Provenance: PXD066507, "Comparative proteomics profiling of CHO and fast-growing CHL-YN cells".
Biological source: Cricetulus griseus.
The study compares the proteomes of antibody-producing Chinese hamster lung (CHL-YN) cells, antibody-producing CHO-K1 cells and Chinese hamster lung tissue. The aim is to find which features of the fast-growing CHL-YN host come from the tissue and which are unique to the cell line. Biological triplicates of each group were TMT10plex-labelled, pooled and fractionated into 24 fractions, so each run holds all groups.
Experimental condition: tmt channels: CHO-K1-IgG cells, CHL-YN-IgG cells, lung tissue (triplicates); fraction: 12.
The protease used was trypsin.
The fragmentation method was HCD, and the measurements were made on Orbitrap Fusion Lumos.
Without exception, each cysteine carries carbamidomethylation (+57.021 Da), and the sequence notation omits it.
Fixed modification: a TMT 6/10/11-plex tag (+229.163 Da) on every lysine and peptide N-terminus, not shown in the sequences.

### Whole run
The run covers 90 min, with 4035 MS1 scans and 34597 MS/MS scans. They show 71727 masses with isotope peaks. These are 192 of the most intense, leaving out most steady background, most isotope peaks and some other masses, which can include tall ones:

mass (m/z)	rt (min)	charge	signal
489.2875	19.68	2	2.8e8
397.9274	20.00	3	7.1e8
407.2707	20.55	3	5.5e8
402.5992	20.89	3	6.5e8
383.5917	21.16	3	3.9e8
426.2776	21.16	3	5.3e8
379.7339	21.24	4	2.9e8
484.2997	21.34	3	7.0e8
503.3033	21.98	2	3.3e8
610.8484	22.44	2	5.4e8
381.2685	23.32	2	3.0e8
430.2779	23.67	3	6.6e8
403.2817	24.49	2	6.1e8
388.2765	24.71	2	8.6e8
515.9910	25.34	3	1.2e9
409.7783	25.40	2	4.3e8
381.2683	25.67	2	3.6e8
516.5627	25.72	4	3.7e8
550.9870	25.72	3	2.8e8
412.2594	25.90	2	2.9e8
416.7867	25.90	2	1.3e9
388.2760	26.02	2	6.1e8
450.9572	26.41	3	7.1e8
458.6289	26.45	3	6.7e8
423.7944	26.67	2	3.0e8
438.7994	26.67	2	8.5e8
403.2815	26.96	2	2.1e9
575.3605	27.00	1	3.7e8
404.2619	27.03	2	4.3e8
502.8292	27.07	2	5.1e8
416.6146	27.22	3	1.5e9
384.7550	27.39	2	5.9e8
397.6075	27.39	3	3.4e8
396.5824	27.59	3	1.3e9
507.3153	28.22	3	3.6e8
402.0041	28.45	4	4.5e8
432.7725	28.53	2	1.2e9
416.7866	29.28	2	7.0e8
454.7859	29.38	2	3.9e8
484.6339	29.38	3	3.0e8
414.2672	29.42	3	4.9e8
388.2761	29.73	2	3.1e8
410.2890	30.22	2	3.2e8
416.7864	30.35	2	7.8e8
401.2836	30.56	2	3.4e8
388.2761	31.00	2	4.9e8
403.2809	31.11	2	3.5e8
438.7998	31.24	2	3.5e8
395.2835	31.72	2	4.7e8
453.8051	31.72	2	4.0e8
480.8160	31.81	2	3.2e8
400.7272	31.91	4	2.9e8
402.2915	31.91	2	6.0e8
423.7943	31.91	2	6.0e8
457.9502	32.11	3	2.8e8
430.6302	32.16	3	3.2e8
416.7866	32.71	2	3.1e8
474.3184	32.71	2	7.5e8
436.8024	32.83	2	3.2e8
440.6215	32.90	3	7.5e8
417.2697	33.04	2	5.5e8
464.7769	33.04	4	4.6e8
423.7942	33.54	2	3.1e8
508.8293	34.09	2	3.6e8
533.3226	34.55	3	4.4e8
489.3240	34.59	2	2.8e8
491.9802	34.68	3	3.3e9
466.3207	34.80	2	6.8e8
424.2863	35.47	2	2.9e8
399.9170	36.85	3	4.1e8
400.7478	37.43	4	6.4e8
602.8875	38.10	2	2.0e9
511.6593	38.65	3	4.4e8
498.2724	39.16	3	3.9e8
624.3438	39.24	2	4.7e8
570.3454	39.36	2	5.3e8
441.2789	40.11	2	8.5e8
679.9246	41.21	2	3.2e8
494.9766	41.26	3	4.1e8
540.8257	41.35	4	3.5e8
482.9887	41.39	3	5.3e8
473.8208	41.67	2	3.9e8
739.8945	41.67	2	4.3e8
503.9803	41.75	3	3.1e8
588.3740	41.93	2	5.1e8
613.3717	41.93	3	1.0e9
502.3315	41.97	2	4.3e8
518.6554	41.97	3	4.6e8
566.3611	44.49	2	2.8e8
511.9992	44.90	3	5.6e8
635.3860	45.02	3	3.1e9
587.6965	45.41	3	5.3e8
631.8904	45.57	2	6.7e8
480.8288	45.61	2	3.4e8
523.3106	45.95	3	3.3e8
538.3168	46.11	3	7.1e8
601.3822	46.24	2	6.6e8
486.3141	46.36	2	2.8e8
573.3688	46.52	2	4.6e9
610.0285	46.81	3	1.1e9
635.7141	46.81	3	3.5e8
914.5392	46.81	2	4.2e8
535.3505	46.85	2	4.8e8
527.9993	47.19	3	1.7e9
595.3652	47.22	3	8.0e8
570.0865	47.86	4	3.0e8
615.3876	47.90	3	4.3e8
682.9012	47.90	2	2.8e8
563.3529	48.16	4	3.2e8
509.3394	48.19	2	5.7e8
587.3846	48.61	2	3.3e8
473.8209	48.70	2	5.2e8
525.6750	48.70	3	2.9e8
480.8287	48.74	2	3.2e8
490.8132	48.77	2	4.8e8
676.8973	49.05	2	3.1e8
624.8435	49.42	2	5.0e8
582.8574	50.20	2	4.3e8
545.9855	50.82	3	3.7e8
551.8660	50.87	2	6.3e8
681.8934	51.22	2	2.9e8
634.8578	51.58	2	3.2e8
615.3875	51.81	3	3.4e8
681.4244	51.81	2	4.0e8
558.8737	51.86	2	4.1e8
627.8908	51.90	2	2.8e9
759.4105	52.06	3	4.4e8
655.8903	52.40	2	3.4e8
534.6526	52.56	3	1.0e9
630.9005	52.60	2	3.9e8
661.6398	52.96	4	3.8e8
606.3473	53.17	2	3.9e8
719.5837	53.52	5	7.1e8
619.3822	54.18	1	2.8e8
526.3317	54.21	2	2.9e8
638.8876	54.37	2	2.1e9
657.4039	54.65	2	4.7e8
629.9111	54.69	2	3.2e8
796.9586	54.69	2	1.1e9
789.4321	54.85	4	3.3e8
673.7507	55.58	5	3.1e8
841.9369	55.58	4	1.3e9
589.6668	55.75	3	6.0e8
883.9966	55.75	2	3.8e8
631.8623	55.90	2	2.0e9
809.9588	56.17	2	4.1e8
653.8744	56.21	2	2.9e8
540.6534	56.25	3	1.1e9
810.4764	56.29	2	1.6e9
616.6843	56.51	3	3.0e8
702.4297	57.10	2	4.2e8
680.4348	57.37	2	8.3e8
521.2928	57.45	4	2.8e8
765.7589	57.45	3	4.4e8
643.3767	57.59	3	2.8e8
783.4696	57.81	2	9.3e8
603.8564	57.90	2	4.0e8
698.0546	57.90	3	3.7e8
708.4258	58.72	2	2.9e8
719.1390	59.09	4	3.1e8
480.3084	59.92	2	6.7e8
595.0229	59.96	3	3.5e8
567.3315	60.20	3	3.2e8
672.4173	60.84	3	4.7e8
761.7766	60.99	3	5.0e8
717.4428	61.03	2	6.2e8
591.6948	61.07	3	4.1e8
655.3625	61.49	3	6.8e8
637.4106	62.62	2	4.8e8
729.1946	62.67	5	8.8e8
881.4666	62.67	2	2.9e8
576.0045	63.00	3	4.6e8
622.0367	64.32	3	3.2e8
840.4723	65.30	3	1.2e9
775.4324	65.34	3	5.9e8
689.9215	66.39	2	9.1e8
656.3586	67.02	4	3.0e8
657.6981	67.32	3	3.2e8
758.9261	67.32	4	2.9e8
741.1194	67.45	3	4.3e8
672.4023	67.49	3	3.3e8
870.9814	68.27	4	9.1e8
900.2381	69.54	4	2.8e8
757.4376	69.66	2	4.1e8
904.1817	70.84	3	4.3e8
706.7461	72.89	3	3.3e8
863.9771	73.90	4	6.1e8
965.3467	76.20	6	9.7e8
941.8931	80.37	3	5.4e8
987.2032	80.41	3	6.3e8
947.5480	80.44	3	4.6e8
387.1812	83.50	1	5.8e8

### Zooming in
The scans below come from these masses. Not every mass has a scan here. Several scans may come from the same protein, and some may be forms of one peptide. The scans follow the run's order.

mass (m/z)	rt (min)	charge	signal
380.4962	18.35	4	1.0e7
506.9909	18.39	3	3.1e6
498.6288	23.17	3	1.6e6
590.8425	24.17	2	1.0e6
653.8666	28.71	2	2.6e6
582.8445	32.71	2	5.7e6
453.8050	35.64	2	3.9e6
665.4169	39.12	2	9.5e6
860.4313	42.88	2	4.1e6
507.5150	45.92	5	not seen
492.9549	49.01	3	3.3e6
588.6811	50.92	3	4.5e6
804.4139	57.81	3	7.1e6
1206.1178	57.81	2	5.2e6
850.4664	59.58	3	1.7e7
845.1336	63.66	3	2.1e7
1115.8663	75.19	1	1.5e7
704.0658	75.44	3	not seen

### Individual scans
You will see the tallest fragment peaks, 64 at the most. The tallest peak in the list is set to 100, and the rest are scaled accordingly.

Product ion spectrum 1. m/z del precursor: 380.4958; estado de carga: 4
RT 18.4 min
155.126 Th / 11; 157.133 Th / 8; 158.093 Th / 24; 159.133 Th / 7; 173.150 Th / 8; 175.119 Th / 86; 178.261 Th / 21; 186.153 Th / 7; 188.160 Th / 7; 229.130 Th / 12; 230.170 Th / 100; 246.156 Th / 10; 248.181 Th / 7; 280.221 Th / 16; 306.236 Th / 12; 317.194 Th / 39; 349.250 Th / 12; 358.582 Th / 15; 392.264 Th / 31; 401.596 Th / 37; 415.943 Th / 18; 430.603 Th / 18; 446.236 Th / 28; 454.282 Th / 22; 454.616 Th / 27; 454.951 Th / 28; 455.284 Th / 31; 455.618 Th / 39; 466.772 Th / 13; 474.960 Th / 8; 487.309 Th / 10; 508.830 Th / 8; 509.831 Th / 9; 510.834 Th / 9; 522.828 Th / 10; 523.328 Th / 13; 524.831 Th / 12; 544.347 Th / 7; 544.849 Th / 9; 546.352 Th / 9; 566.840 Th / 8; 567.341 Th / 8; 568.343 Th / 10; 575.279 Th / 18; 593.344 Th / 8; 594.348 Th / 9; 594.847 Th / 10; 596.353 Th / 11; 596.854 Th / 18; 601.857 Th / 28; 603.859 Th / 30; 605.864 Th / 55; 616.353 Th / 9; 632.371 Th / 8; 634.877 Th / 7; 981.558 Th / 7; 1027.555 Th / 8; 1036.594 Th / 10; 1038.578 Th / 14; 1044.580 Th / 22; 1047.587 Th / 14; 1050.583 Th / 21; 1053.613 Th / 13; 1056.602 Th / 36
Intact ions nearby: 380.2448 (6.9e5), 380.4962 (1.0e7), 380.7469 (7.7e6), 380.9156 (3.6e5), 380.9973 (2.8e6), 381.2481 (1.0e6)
Leading candidate: KKEEAAR
Confidence: 0.99
Lower-ranked matches: none in contention
From: Cysteine--tRNA ligase, cytoplasmic (Cars1, A0A8C2MNF9)
Assignments: 175.12 y1 | 246.16 y2 | 317.19 y3 | 446.24 y4 | 575.28 y5 | 466.77 y6 2+ | 358.58 b3 3+ | 401.60 b4 3+ | 158.09 y1-NH3 | 229.13 y2-NH3 | 616.35 int. KEE | 230.17 intact tag

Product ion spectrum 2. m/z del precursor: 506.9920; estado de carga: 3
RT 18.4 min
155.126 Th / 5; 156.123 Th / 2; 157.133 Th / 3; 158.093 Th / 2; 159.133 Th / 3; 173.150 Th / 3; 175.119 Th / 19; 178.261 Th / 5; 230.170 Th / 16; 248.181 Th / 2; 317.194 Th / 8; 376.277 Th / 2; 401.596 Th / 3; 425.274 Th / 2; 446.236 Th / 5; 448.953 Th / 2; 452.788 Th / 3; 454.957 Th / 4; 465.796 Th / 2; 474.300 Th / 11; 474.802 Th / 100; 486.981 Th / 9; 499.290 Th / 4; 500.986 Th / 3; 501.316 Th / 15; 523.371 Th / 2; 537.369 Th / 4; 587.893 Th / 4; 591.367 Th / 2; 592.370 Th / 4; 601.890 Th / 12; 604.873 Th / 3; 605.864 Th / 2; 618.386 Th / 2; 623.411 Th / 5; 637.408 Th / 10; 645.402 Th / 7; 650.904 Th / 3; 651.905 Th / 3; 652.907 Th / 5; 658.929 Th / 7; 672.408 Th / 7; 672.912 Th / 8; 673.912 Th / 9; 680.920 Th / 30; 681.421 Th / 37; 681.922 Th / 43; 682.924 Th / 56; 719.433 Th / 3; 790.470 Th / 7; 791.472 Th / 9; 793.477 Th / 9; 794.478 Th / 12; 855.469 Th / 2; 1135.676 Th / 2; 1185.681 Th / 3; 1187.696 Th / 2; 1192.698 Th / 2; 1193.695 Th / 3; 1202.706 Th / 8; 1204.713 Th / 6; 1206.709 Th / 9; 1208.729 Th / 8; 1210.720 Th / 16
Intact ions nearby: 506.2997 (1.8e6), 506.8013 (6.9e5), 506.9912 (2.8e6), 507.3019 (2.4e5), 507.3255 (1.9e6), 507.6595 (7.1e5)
The same neutral mass as scan 1, in a different charge state and at about the same time. Recurring here: scan 1's y1, y3 and y4.
Leading candidate: KKEEAAR
Confidence: 0.90
Lower-ranked matches: none in contention
From: Cysteine--tRNA ligase, cytoplasmic (Cars1, A0A8C2MNF9)
Assignments: 175.12 y1 | 317.19 y3 | 446.24 y4 | 537.37 b3 2+ | 601.89 b4 2+ | 637.41 b5 2+ | 158.09 y1-NH3 | 500.99 parent-H2O 3+ | 501.32 parent-NH3 3+ | 230.17 intact tag

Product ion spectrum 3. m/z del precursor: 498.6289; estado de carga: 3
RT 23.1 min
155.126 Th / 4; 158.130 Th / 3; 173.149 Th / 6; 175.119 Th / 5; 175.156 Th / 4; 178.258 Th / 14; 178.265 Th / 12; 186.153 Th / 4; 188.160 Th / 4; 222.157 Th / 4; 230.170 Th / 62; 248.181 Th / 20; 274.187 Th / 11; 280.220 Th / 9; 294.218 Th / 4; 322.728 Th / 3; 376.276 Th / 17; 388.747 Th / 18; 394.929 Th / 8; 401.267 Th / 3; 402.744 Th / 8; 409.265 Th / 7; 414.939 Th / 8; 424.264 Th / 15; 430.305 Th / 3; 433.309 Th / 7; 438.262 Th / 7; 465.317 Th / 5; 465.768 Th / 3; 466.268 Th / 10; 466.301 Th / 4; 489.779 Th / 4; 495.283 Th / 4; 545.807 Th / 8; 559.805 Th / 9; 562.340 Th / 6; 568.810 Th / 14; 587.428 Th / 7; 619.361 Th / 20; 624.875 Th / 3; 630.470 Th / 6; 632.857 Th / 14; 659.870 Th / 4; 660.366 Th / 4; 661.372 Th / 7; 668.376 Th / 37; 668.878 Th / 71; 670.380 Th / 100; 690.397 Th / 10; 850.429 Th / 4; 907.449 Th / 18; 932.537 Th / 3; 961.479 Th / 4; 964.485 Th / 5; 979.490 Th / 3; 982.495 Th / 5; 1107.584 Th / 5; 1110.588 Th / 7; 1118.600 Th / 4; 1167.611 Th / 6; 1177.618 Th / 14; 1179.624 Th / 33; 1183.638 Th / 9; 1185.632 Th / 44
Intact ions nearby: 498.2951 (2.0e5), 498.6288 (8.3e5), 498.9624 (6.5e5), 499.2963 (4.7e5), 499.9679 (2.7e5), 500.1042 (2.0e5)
Leading candidate: KGCAGGEK
Confidence: 0.99
Lower-ranked matches: none in contention
From: Heat shock-related 70 kDa protein 2 (Hspa2, G3H4Z8)
Assignments: 376.28 y1 | 562.34 y3 | 619.36 y4 | 690.40 y5 | 850.43 y6 | 907.45 y7 | 587.43 b1 | 294.22 b1 2+ | 322.73 b2 2+ | 402.74 b3 2+ | 438.26 b4 2+ | 932.54 b5 | 495.28 b6 2+ | 1118.60 b7 | 559.81 b7 2+ | 230.17 intact tag

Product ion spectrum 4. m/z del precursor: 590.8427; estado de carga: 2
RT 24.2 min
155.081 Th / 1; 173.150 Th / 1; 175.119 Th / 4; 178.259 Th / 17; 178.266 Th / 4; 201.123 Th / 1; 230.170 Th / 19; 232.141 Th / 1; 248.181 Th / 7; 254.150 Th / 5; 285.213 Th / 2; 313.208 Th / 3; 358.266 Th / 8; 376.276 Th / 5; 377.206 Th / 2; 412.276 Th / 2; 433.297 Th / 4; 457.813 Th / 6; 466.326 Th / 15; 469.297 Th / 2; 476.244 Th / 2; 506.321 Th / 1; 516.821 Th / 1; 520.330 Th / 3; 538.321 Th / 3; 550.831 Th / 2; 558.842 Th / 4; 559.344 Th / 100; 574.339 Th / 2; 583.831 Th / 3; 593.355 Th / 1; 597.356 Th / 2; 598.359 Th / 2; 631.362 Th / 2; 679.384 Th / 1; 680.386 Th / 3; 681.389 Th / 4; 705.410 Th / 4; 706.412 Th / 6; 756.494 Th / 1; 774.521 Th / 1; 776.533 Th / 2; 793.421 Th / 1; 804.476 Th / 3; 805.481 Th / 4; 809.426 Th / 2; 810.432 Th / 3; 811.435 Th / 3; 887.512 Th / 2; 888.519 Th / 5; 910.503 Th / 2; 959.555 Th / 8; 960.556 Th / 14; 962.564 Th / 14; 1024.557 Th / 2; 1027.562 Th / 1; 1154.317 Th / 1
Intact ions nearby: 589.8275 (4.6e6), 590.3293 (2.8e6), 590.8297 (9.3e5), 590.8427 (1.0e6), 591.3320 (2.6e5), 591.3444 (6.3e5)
Leading candidate: M(ox)VGQSGK
Confidence: 0.90
Lower-ranked matches: none in contention
From: Protein-L-isoaspartate O-methyltransferase (H671_2g5640, A0A061IK25)
Assignments: 376.28 y1 | 433.30 y2 | 520.33 y3 | 705.41 y5 | 804.48 y6 | 377.21 b1 | 358.27 y1-H2O | 631.36 y4-NH3 | 412.28 b2-CH4SO | 469.30 b3-CH4SO | 597.36 b4-CH4SO | 558.84 parent-CH4SO 2+ | 230.17 intact tag

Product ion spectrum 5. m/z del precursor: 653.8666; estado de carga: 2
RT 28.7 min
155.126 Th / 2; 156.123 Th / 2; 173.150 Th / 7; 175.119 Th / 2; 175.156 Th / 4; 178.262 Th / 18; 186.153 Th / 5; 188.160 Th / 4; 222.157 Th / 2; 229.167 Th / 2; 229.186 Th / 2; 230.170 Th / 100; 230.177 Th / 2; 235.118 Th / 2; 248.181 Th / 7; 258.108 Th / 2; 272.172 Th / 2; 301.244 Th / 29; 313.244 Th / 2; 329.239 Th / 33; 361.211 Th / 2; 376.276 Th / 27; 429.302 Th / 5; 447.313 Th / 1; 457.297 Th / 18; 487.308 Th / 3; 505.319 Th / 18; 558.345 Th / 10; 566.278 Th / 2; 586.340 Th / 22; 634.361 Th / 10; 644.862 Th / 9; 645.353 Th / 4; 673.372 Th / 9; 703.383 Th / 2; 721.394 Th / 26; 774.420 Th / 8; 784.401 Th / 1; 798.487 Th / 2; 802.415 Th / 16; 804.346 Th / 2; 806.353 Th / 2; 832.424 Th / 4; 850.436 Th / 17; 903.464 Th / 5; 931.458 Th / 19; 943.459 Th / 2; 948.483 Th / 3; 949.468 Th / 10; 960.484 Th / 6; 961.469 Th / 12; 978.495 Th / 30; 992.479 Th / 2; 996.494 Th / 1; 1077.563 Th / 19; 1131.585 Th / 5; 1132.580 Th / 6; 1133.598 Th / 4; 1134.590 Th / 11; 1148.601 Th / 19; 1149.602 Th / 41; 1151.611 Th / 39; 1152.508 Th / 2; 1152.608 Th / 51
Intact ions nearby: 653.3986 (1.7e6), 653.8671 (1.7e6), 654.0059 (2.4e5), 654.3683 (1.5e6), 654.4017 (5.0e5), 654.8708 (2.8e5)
Leading candidate: VQESEEK
Confidence: 0.99
Lower-ranked matches: none in contention
From: Meiosis-specific nuclear structural protein 1 (Mns1, G3GRL2)
Assignments: 376.28 y1 | 505.32 y2 | 634.36 y3 | 721.39 y4 | 850.44 y5 | 978.50 y6 | 329.24 b1 | 457.30 b2 | 586.34 b3 | 673.37 b4 | 802.42 b5 | 931.46 b6 | 487.31 y2-H2O | 703.38 y4-H2O | 832.42 y5-H2O | 960.48 y6-H2O | 961.47 y6-NH3 | 784.40 b5-H2O | 301.24 a1 | 429.30 a2 | 558.35 a3 | 774.42 a5 | 903.46 a6 | 644.86 parent-H2O 2+ | 645.35 parent-NH3 2+ | 258.11 int. QE | 230.17 intact tag

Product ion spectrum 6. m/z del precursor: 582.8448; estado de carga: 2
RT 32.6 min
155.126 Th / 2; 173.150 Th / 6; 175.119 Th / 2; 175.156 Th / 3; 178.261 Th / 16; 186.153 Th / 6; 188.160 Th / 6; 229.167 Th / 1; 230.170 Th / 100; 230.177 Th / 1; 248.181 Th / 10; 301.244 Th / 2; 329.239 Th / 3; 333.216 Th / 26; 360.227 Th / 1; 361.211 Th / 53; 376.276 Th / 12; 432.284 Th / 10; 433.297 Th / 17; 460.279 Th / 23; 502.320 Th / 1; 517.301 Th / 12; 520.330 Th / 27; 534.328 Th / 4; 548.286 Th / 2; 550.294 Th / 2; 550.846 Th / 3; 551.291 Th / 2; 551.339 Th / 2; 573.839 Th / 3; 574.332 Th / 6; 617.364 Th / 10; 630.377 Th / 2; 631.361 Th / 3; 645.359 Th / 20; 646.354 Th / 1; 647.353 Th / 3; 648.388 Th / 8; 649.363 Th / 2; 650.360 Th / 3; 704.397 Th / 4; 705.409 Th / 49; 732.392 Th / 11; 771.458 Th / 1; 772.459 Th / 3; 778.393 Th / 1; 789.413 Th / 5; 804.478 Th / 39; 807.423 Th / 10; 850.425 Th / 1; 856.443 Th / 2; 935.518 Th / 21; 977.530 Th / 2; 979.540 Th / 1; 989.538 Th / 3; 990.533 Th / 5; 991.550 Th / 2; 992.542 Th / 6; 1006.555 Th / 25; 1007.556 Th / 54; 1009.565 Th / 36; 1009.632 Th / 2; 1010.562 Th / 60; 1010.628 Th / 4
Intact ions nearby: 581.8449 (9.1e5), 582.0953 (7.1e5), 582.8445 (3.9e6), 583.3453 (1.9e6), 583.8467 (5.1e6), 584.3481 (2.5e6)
Compared with scan 4, the neutral mass is about 16.00 Da lighter. Recurring here: that scan's y1, y2, y3, y5 and y6. Moved by the same mass: scan 4's b1 to 361.21.
Leading candidate: MVGQSGK
Confidence: 0.99
Lower-ranked matches: none in contention
From: Protein-L-isoaspartate O-methyltransferase (H671_2g5640, A0A061IK25)
Assignments: 376.28 y1 | 433.30 y2 | 520.33 y3 | 648.39 y4 | 705.41 y5 | 804.48 y6 | 361.21 b1 | 460.28 b2 | 517.30 b3 | 645.36 b4 | 732.39 b5 | 789.41 b6 | 502.32 y3-H2O | 630.38 y4-H2O | 631.36 y4-NH3 | 333.22 a1 | 432.28 a2 | 617.36 a4 | 704.40 a5 | 573.84 parent-H2O 2+ | 574.33 parent-NH3 2+ | 230.17 intact tag

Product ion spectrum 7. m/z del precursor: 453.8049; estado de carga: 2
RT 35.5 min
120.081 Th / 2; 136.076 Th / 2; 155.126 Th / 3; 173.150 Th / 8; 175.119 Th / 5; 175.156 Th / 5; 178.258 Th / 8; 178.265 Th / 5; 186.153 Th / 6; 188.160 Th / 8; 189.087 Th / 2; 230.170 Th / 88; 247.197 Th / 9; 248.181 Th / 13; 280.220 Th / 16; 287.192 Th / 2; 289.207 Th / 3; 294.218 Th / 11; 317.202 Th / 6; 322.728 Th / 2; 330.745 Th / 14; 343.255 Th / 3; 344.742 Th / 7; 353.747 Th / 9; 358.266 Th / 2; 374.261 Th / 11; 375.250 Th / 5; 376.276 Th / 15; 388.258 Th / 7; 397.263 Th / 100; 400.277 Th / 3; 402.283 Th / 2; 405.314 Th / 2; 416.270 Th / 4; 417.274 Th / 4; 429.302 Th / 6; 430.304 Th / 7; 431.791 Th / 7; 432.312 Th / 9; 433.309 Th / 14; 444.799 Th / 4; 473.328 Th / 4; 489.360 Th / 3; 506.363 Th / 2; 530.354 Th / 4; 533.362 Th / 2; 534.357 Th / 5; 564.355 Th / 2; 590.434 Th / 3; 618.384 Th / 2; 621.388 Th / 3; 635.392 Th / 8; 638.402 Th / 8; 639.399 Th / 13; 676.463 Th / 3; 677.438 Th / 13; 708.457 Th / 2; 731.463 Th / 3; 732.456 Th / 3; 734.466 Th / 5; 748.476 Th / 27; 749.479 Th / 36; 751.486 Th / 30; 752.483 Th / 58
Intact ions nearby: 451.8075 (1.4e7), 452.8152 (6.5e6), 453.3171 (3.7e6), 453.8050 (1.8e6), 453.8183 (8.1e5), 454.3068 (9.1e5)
Leading candidate: no reliable match

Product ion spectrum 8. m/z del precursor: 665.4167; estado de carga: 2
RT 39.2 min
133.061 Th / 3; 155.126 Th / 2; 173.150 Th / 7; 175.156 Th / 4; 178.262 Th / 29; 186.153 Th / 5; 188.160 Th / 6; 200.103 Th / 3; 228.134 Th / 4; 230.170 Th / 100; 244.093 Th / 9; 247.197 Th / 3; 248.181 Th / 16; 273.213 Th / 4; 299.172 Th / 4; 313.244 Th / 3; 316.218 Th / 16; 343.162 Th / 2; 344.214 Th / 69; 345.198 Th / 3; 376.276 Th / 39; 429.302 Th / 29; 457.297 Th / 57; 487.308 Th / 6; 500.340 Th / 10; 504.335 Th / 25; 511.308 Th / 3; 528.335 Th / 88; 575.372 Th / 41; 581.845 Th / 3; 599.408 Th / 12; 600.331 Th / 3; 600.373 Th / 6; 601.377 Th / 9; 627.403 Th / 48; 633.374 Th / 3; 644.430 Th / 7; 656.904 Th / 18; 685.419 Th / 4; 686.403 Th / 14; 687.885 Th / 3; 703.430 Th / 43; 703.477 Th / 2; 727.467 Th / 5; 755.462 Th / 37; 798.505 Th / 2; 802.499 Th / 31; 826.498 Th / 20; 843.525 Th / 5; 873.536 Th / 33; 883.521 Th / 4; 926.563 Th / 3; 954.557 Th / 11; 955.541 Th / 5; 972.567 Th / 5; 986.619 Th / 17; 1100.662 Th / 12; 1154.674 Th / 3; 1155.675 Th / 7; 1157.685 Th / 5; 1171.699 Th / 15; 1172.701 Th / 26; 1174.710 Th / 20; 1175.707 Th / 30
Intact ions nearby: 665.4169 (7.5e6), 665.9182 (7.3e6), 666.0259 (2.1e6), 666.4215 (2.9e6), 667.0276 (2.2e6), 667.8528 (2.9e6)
Leading candidate: NLAVQAQK
Confidence: 0.99
Lower-ranked matches: none in contention
From: Tumor necrosis factor alpha-induced protein 8 (Tnfaip8, A0A3L7I6D8)
Assignments: 376.28 y1 | 504.34 y2 | 575.37 y3 | 703.43 y4 | 802.50 y5 | 873.54 y6 | 986.62 y7 | 344.21 b1 | 457.30 b2 | 528.34 b3 | 627.40 b4 | 755.46 b5 | 826.50 b6 | 954.56 b7 | 487.31 y2-NH3 | 685.42 y4-H2O | 686.40 y4-NH3 | 511.31 b3-NH3 | 316.22 a1 | 429.30 a2 | 500.34 a3 | 599.41 a4 | 727.47 a5 | 798.51 a6 | 926.56 a7 | 656.90 parent-NH3 2+ | 200.10 int. QA | 228.13 int. VQ | 299.17 int. AVQ | 230.17 intact tag

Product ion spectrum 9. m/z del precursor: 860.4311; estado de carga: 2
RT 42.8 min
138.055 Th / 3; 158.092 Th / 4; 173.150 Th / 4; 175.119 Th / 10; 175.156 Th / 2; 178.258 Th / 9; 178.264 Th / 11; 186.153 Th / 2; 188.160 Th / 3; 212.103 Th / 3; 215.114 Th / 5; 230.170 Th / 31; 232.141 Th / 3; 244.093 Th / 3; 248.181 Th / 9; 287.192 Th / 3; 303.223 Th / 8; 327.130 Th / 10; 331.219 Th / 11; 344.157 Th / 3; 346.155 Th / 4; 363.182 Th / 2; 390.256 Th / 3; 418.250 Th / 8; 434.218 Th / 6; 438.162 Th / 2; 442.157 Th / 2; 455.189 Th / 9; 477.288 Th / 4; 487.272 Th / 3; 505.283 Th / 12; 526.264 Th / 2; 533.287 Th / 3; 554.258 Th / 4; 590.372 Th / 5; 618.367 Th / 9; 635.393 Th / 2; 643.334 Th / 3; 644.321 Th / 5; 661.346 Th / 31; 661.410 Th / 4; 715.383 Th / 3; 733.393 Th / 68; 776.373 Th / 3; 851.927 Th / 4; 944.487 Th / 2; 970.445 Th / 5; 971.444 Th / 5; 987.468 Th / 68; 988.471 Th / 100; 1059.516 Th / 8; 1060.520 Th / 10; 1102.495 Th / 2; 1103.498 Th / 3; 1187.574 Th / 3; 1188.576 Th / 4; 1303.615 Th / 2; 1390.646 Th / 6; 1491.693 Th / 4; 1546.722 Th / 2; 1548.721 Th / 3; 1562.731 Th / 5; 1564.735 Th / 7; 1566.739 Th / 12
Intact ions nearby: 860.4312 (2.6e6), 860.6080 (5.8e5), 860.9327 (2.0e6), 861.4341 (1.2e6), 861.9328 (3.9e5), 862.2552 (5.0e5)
Leading candidate: TSSLDPNDQVAMGR
Confidence: 0.99
Lower-ranked matches: none in contention
From: Apoptosis antagonizing transcription factor (Aatf, A0A8C2LHT3)
Assignments: 175.12 y1 | 232.14 y2 | 363.18 y3 | 434.22 y4 | 533.29 y5 | 661.35 y6 | 776.37 y7 | 987.47 y9 | 1102.50 y10 | 331.22 b1 | 418.25 b2 | 505.28 b3 | 618.37 b4 | 733.39 b5 | 944.49 b7 | 1059.52 b8 | 1187.57 b9 | 158.09 y1-NH3 | 215.11 y2-NH3 | 346.16 y3-NH3 | 644.32 y6-NH3 | 970.45 y9-NH3 | 487.27 b3-H2O | 715.38 b5-H2O | 303.22 a1 | 390.26 a2 | 477.29 a3 | 590.37 a4 | 212.10 int. PN | 244.09 int. DQ | 327.13 int. DPN | 442.16 int. DPND | 455.19 int. PNDQ | 554.26 int. PNDQV | 230.17 intact tag | 971.44 y9-NH3 isotope | 1060.52 b8 isotope

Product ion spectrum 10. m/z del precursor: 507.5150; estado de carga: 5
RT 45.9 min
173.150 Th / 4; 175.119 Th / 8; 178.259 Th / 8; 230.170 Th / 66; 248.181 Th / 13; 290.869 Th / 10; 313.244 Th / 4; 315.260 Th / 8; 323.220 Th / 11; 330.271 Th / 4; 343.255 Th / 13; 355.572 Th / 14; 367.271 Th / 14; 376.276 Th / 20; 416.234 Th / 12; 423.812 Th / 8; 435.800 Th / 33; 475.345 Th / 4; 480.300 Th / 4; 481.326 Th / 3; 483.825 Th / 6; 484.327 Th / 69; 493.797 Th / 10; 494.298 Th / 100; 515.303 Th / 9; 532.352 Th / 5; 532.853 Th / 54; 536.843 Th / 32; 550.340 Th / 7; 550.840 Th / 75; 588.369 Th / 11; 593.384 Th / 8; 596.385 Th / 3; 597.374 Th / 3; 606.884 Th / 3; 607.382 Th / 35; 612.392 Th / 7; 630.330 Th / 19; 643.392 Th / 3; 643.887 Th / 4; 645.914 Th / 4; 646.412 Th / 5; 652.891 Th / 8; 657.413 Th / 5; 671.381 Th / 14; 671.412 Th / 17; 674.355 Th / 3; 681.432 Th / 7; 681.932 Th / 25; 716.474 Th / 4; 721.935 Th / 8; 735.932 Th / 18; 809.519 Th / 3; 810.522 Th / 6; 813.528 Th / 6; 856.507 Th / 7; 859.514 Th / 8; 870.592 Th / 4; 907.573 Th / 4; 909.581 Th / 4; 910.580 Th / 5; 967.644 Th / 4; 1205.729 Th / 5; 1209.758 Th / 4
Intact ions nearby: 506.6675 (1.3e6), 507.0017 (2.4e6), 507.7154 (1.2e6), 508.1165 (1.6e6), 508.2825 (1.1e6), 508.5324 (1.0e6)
Leading candidate: no confident match

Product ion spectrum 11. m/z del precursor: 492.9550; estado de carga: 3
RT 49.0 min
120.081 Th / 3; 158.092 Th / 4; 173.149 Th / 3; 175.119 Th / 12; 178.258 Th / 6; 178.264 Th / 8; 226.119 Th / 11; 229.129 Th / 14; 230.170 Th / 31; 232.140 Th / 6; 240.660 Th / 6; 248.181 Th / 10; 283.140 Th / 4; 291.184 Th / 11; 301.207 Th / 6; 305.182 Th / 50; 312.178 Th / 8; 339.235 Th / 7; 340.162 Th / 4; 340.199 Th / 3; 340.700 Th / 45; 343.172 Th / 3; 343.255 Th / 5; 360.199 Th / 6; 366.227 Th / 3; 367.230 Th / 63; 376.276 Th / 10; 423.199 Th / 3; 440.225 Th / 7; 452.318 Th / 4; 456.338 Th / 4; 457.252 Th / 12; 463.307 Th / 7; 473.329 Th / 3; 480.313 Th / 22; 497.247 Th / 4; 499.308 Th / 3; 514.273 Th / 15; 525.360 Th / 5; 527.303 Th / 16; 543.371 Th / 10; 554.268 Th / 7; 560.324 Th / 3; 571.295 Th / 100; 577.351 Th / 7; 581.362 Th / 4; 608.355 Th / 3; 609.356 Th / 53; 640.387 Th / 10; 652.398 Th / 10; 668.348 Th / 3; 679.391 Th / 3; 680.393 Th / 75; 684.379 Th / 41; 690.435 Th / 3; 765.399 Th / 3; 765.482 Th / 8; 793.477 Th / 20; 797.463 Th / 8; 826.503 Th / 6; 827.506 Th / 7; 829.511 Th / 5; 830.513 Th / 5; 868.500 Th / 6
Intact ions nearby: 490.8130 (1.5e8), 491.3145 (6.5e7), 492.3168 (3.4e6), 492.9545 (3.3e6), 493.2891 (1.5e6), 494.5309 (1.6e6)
Leading candidate: HIEALLGGPQGR
Confidence: 0.99
Lower-ranked matches: none in contention
From: Cysteine--tRNA ligase, cytoplasmic (Cars1, A0A8C2MNF9)
Assignments: 175.12 y1 | 232.14 y2 | 360.20 y3 | 457.25 y4 | 229.13 y4 2+ | 514.27 y5 | 571.30 y6 | 684.38 y7 | 797.46 y8 | 868.50 y9 | 367.23 b1 | 480.31 b2 | 240.66 b2 2+ | 609.36 b3 | 305.18 b3 2+ | 680.39 b4 | 340.70 b4 2+ | 793.48 b5 | 158.09 y1-NH3 | 343.17 y3-NH3 | 440.23 y4-NH3 | 497.25 y5-NH3 | 554.27 y6-NH3 | 339.24 a1 | 452.32 a2 | 581.36 a3 | 652.40 a4 | 765.48 a5 | 226.12 int. PQ | 283.14 int. GPQ | 340.16 int. GGPQ | 230.17 intact tag

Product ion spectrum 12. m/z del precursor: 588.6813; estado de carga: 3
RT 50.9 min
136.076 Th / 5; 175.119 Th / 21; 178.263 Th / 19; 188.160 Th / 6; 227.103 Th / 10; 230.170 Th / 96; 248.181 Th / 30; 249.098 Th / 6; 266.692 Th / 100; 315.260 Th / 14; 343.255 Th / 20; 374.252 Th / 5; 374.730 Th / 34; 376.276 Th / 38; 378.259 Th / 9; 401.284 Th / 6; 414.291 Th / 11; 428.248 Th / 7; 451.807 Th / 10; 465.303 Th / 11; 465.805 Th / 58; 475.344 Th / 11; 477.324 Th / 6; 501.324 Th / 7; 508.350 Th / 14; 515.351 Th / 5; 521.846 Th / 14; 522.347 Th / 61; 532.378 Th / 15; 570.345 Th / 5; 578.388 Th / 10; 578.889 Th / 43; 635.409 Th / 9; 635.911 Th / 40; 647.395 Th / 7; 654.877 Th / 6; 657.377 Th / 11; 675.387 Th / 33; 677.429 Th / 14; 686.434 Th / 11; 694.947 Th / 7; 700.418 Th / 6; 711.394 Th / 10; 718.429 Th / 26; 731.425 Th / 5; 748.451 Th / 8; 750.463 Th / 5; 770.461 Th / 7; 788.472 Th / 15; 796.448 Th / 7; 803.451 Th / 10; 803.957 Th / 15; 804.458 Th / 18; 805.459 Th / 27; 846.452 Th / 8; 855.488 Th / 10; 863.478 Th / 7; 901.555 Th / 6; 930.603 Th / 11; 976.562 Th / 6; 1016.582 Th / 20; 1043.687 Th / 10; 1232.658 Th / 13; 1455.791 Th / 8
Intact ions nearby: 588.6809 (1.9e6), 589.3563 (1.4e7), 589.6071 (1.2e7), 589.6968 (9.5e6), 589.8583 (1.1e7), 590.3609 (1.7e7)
Leading candidate: LASSSLLDTDKR
Confidence: 0.99
Lower-ranked matches: none in contention
From: Apoptosis antagonizing transcription factor (Aatf, A0A8C2LHT3)
Assignments: 175.12 y1 | 532.38 y2 | 266.69 y2 2+ | 748.45 y4 | 374.73 y4 2+ | 863.48 y5 | 976.56 y6 | 711.39 y11 2+ | 343.26 b1 | 414.29 b2 | 501.32 b3 | 675.39 b5 | 788.47 b6 | 901.56 b7 | 1016.58 b8 | 1232.66 b10 | 515.35 y2-NH3 | 731.43 y4-NH3 | 846.45 y5-NH3 | 570.35 b4-H2O | 657.38 b5-H2O | 770.46 b6-H2O | 315.26 a1 | 647.40 a5 | 230.17 intact tag

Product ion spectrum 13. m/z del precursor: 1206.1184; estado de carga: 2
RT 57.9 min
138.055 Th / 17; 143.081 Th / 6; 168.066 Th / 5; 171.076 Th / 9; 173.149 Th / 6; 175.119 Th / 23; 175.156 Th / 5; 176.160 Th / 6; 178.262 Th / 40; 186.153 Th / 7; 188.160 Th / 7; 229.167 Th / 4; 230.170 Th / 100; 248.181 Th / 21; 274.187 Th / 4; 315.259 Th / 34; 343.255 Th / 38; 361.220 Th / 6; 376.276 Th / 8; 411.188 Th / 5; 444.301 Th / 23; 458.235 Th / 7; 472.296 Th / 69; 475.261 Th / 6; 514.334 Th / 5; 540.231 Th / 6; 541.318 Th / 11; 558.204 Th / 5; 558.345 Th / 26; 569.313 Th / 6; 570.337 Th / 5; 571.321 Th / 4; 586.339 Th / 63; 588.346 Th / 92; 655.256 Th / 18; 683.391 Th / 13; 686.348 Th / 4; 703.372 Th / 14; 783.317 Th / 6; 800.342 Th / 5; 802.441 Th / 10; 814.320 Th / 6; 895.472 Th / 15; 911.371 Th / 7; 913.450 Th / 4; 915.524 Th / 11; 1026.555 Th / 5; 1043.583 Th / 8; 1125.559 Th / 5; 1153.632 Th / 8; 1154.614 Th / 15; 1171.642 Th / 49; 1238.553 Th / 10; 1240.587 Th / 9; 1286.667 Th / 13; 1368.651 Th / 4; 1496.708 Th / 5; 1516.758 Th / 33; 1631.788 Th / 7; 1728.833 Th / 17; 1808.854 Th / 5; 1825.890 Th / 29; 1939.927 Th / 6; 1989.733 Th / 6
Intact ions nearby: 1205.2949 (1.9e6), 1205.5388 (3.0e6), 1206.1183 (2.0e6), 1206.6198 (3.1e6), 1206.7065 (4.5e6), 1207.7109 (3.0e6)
Leading candidate: LENPPDTEDQQLVDINSVR
Confidence: 0.99
Lower-ranked matches: none in contention
From: non-specific serine/threonine protein kinase (Slk, G3IGI9)
Assignments: 175.12 y1 | 274.19 y2 | 361.22 y3 | 475.26 y4 | 588.35 y5 | 703.37 y6 | 802.44 y7 | 915.52 y8 | 1043.58 y9 | 1171.64 y10 | 1286.67 y11 | 1516.76 y13 | 1631.79 y14 | 1728.83 y15 | 1825.89 y16 | 913.45 y16 2+ | 1939.93 y17 | 343.26 b1 | 472.30 b2 | 586.34 b3 | 683.39 b4 | 895.47 b6 | 1125.56 b8 | 1240.59 b9 | 1368.65 b10 | 1496.71 b11 | 458.24 y4-NH3 | 570.34 y5-H2O | 571.32 y5-NH3 | 686.35 y6-NH3 | 1026.56 y9-NH3 | 1153.63 y10-H2O | 1154.61 y10-NH3 | 1808.85 y16-NH3 | 569.31 b3-NH3 | 315.26 a1 | 444.30 a2 | 558.35 a3 | 411.19 int. PPDT | 540.23 int. PPDTE | 558.20 int. PDTED | 655.26 int. PPDTED | 230.17 intact tag

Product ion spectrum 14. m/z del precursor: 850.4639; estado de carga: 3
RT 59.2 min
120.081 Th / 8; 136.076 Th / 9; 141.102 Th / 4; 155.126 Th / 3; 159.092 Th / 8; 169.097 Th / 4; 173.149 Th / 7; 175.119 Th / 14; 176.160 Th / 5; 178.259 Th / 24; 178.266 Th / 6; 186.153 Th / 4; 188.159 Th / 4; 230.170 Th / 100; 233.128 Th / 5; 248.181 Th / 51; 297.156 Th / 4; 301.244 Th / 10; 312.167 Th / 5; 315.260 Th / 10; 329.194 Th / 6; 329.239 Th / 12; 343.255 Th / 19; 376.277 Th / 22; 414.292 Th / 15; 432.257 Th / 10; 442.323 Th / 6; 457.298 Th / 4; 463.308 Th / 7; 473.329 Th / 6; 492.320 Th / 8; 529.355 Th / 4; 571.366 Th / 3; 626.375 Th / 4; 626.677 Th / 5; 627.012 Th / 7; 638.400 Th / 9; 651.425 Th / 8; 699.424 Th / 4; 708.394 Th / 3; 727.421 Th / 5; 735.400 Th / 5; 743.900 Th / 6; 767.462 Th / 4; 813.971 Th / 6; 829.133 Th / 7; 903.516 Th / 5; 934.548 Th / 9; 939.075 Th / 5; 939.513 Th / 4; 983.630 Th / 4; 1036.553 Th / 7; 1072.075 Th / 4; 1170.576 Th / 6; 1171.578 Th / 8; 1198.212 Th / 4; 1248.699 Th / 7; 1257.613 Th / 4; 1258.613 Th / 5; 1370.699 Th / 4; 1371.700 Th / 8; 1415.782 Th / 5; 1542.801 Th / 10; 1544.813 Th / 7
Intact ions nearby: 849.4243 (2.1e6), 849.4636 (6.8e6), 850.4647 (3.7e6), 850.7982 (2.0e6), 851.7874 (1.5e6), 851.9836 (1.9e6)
Leading candidate: IAPSEM(ox)FLSETDKYSK
Confidence: 0.99
Lower-ranked matches: none in contention
From: Cysteine--tRNA ligase, cytoplasmic (Cars1, A0A8C2MNF9)
Assignments: 376.28 y1 | 463.31 y2 | 626.38 y3 | 983.63 y4 | 492.32 y4 2+ | 1415.78 y8 | 708.39 y8 2+ | 343.26 b1 | 414.29 b2 | 727.42 b5 | 315.26 a1 | 699.42 a5 | 829.13 parent-CH4SO 3+ | 120.08 imm. F | 136.08 imm. Y | 230.17 intact tag

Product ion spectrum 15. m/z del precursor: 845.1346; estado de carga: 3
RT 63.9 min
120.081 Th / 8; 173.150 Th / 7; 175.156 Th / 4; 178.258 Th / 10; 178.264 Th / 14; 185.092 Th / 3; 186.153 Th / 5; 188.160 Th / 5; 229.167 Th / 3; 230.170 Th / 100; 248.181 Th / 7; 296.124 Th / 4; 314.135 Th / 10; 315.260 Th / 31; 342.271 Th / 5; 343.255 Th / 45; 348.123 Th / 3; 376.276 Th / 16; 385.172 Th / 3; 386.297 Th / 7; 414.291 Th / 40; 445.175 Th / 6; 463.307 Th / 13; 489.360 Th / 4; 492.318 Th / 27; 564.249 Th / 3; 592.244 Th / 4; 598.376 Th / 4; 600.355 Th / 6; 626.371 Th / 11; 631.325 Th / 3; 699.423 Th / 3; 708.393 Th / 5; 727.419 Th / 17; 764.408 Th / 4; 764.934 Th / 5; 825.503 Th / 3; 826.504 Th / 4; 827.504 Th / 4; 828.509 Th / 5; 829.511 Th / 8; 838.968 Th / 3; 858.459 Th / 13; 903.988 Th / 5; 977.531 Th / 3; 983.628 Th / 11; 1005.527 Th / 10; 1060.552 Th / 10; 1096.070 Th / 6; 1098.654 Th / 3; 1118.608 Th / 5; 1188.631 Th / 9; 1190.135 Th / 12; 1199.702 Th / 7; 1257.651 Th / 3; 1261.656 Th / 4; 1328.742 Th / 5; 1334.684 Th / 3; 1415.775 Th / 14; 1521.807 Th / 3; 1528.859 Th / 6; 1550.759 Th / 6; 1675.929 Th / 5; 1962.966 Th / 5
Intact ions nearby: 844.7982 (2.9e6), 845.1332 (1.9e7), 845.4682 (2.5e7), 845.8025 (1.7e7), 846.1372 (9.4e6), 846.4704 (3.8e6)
Against scan 14, the neutral mass is about 15.99 Da lighter. Recurring here: scan 14's b5, y1, y2, y3, y4, y4 2+, y8 and y8 2+.
Leading candidate: IAPSEMFLSETDKYSK
Confidence: 0.99
Lower-ranked matches: none in contention
From: Cysteine--tRNA ligase, cytoplasmic (Cars1, A0A8C2MNF9)
Assignments: 376.28 y1 | 463.31 y2 | 626.37 y3 | 983.63 y4 | 492.32 y4 2+ | 1098.65 y5 | 1199.70 y6 | 600.36 y6 2+ | 1328.74 y7 | 1415.78 y8 | 708.39 y8 2+ | 1528.86 y9 | 764.93 y9 2+ | 1675.93 y10 | 903.99 y11 2+ | 1060.55 y14 2+ | 1096.07 y15 2+ | 343.26 b1 | 414.29 b2 | 598.38 b4 | 727.42 b5 | 858.46 b6 | 1005.53 b7 | 1118.61 b8 | 1334.68 b10 | 1550.76 b12 | 315.26 a1 | 386.30 a2 | 699.42 a5 | 977.53 a7 | 185.09 int. PS | 296.12 int. PSE-H2O | 314.14 int. PSE | 348.12 int. SEM | 385.17 int. APSE | 445.18 int. PSEM | 592.24 int. PSEMF | 120.08 imm. F | 230.17 intact tag

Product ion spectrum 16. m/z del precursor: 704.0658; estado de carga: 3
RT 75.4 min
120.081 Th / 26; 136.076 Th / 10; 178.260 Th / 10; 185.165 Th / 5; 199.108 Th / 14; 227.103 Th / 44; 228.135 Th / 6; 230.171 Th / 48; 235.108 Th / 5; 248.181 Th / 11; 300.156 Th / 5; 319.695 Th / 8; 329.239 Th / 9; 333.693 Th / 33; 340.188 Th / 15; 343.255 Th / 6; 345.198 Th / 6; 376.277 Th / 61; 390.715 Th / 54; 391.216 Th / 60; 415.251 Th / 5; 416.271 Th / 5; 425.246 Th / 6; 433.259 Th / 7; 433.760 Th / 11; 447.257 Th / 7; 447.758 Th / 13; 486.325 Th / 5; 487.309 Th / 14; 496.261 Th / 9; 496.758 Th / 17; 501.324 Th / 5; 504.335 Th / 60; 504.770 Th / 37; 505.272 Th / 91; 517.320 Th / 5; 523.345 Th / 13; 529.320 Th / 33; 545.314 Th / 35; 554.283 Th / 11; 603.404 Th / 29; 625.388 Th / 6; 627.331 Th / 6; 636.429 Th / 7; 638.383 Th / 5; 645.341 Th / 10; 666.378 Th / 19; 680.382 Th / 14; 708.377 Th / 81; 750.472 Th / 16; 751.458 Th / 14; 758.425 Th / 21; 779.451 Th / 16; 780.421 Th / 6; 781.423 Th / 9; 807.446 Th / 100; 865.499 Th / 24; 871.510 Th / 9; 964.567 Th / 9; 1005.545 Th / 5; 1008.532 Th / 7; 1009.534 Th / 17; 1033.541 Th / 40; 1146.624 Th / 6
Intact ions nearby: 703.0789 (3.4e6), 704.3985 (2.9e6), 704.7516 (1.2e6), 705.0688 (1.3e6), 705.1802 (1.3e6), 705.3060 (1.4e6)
Leading candidate: VSEYVPEIVDFVQK
Confidence: 0.99
Lower-ranked matches: none in contention
From: Cysteine--tRNA ligase, cytoplasmic (Cars1, A0A8C2MNF9)
Assignments: 376.28 y1 | 504.34 y2 | 603.40 y3 | 750.47 y4 | 865.50 y5 | 964.57 y6 | 329.24 b1 | 416.27 b2 | 545.31 b3 | 708.38 b4 | 807.45 b5 | 1033.54 b7 | 1146.62 b8 | 486.33 y2-H2O | 487.31 y2-NH3 | 517.32 a3 | 680.38 a4 | 779.45 a5 | 1005.55 a7 | 199.11 int. PE-CO | 227.10 int. PE | 228.14 int. VQ | 340.19 int. PEI | 554.28 int. PEIVD | 120.08 imm. F | 136.08 imm. Y | 230.17 intact tag

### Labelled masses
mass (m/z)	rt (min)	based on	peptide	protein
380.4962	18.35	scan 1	KKEEAAR	Cars1
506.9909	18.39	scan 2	KKEEAAR	Cars1
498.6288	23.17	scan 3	KGCAGGEK	Hspa2
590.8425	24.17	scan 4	M(ox)VGQSGK	Protein-L-isoaspartate O-methyltransferase (A0A061IK25)
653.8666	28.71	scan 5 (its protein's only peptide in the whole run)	VQESEEK	Mns1 (rests on one peptide)
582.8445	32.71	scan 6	MVGQSGK	Protein-L-isoaspartate O-methyltransferase (A0A061IK25)
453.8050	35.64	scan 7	unlabelled	-
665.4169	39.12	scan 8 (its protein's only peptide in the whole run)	NLAVQAQK	Tnfaip8 (rests on one peptide)
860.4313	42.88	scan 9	TSSLDPNDQVAMGR	Aatf
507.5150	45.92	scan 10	unlabelled	-
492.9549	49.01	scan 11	HIEALLGGPQGR	Cars1
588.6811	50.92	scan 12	LASSSLLDTDKR	Aatf
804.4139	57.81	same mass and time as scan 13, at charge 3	LENPPDTEDQQLVDINSVR	Slk
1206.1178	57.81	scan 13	LENPPDTEDQQLVDINSVR	Slk
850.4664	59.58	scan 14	IAPSEM(ox)FLSETDKYSK	Cars1
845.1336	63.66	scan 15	IAPSEMFLSETDKYSK	Cars1
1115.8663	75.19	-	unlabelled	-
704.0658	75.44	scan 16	VSEYVPEIVDFVQK	Cars1

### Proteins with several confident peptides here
- Scans 1, 2, 11, 14, 15 and 16: 4 peptides of Cysteine--tRNA ligase, cytoplasmic (Cars1, A0A8C2MNF9). These scans cover residues 72-83, 324-337, 747-753 and 768-783 of its 831 residues.
- Scans 9 and 12: 2 peptides of Apoptosis antagonizing transcription factor (Aatf, A0A8C2LHT3). These scans cover residues 58-69 and 483-496 of its 567 residues.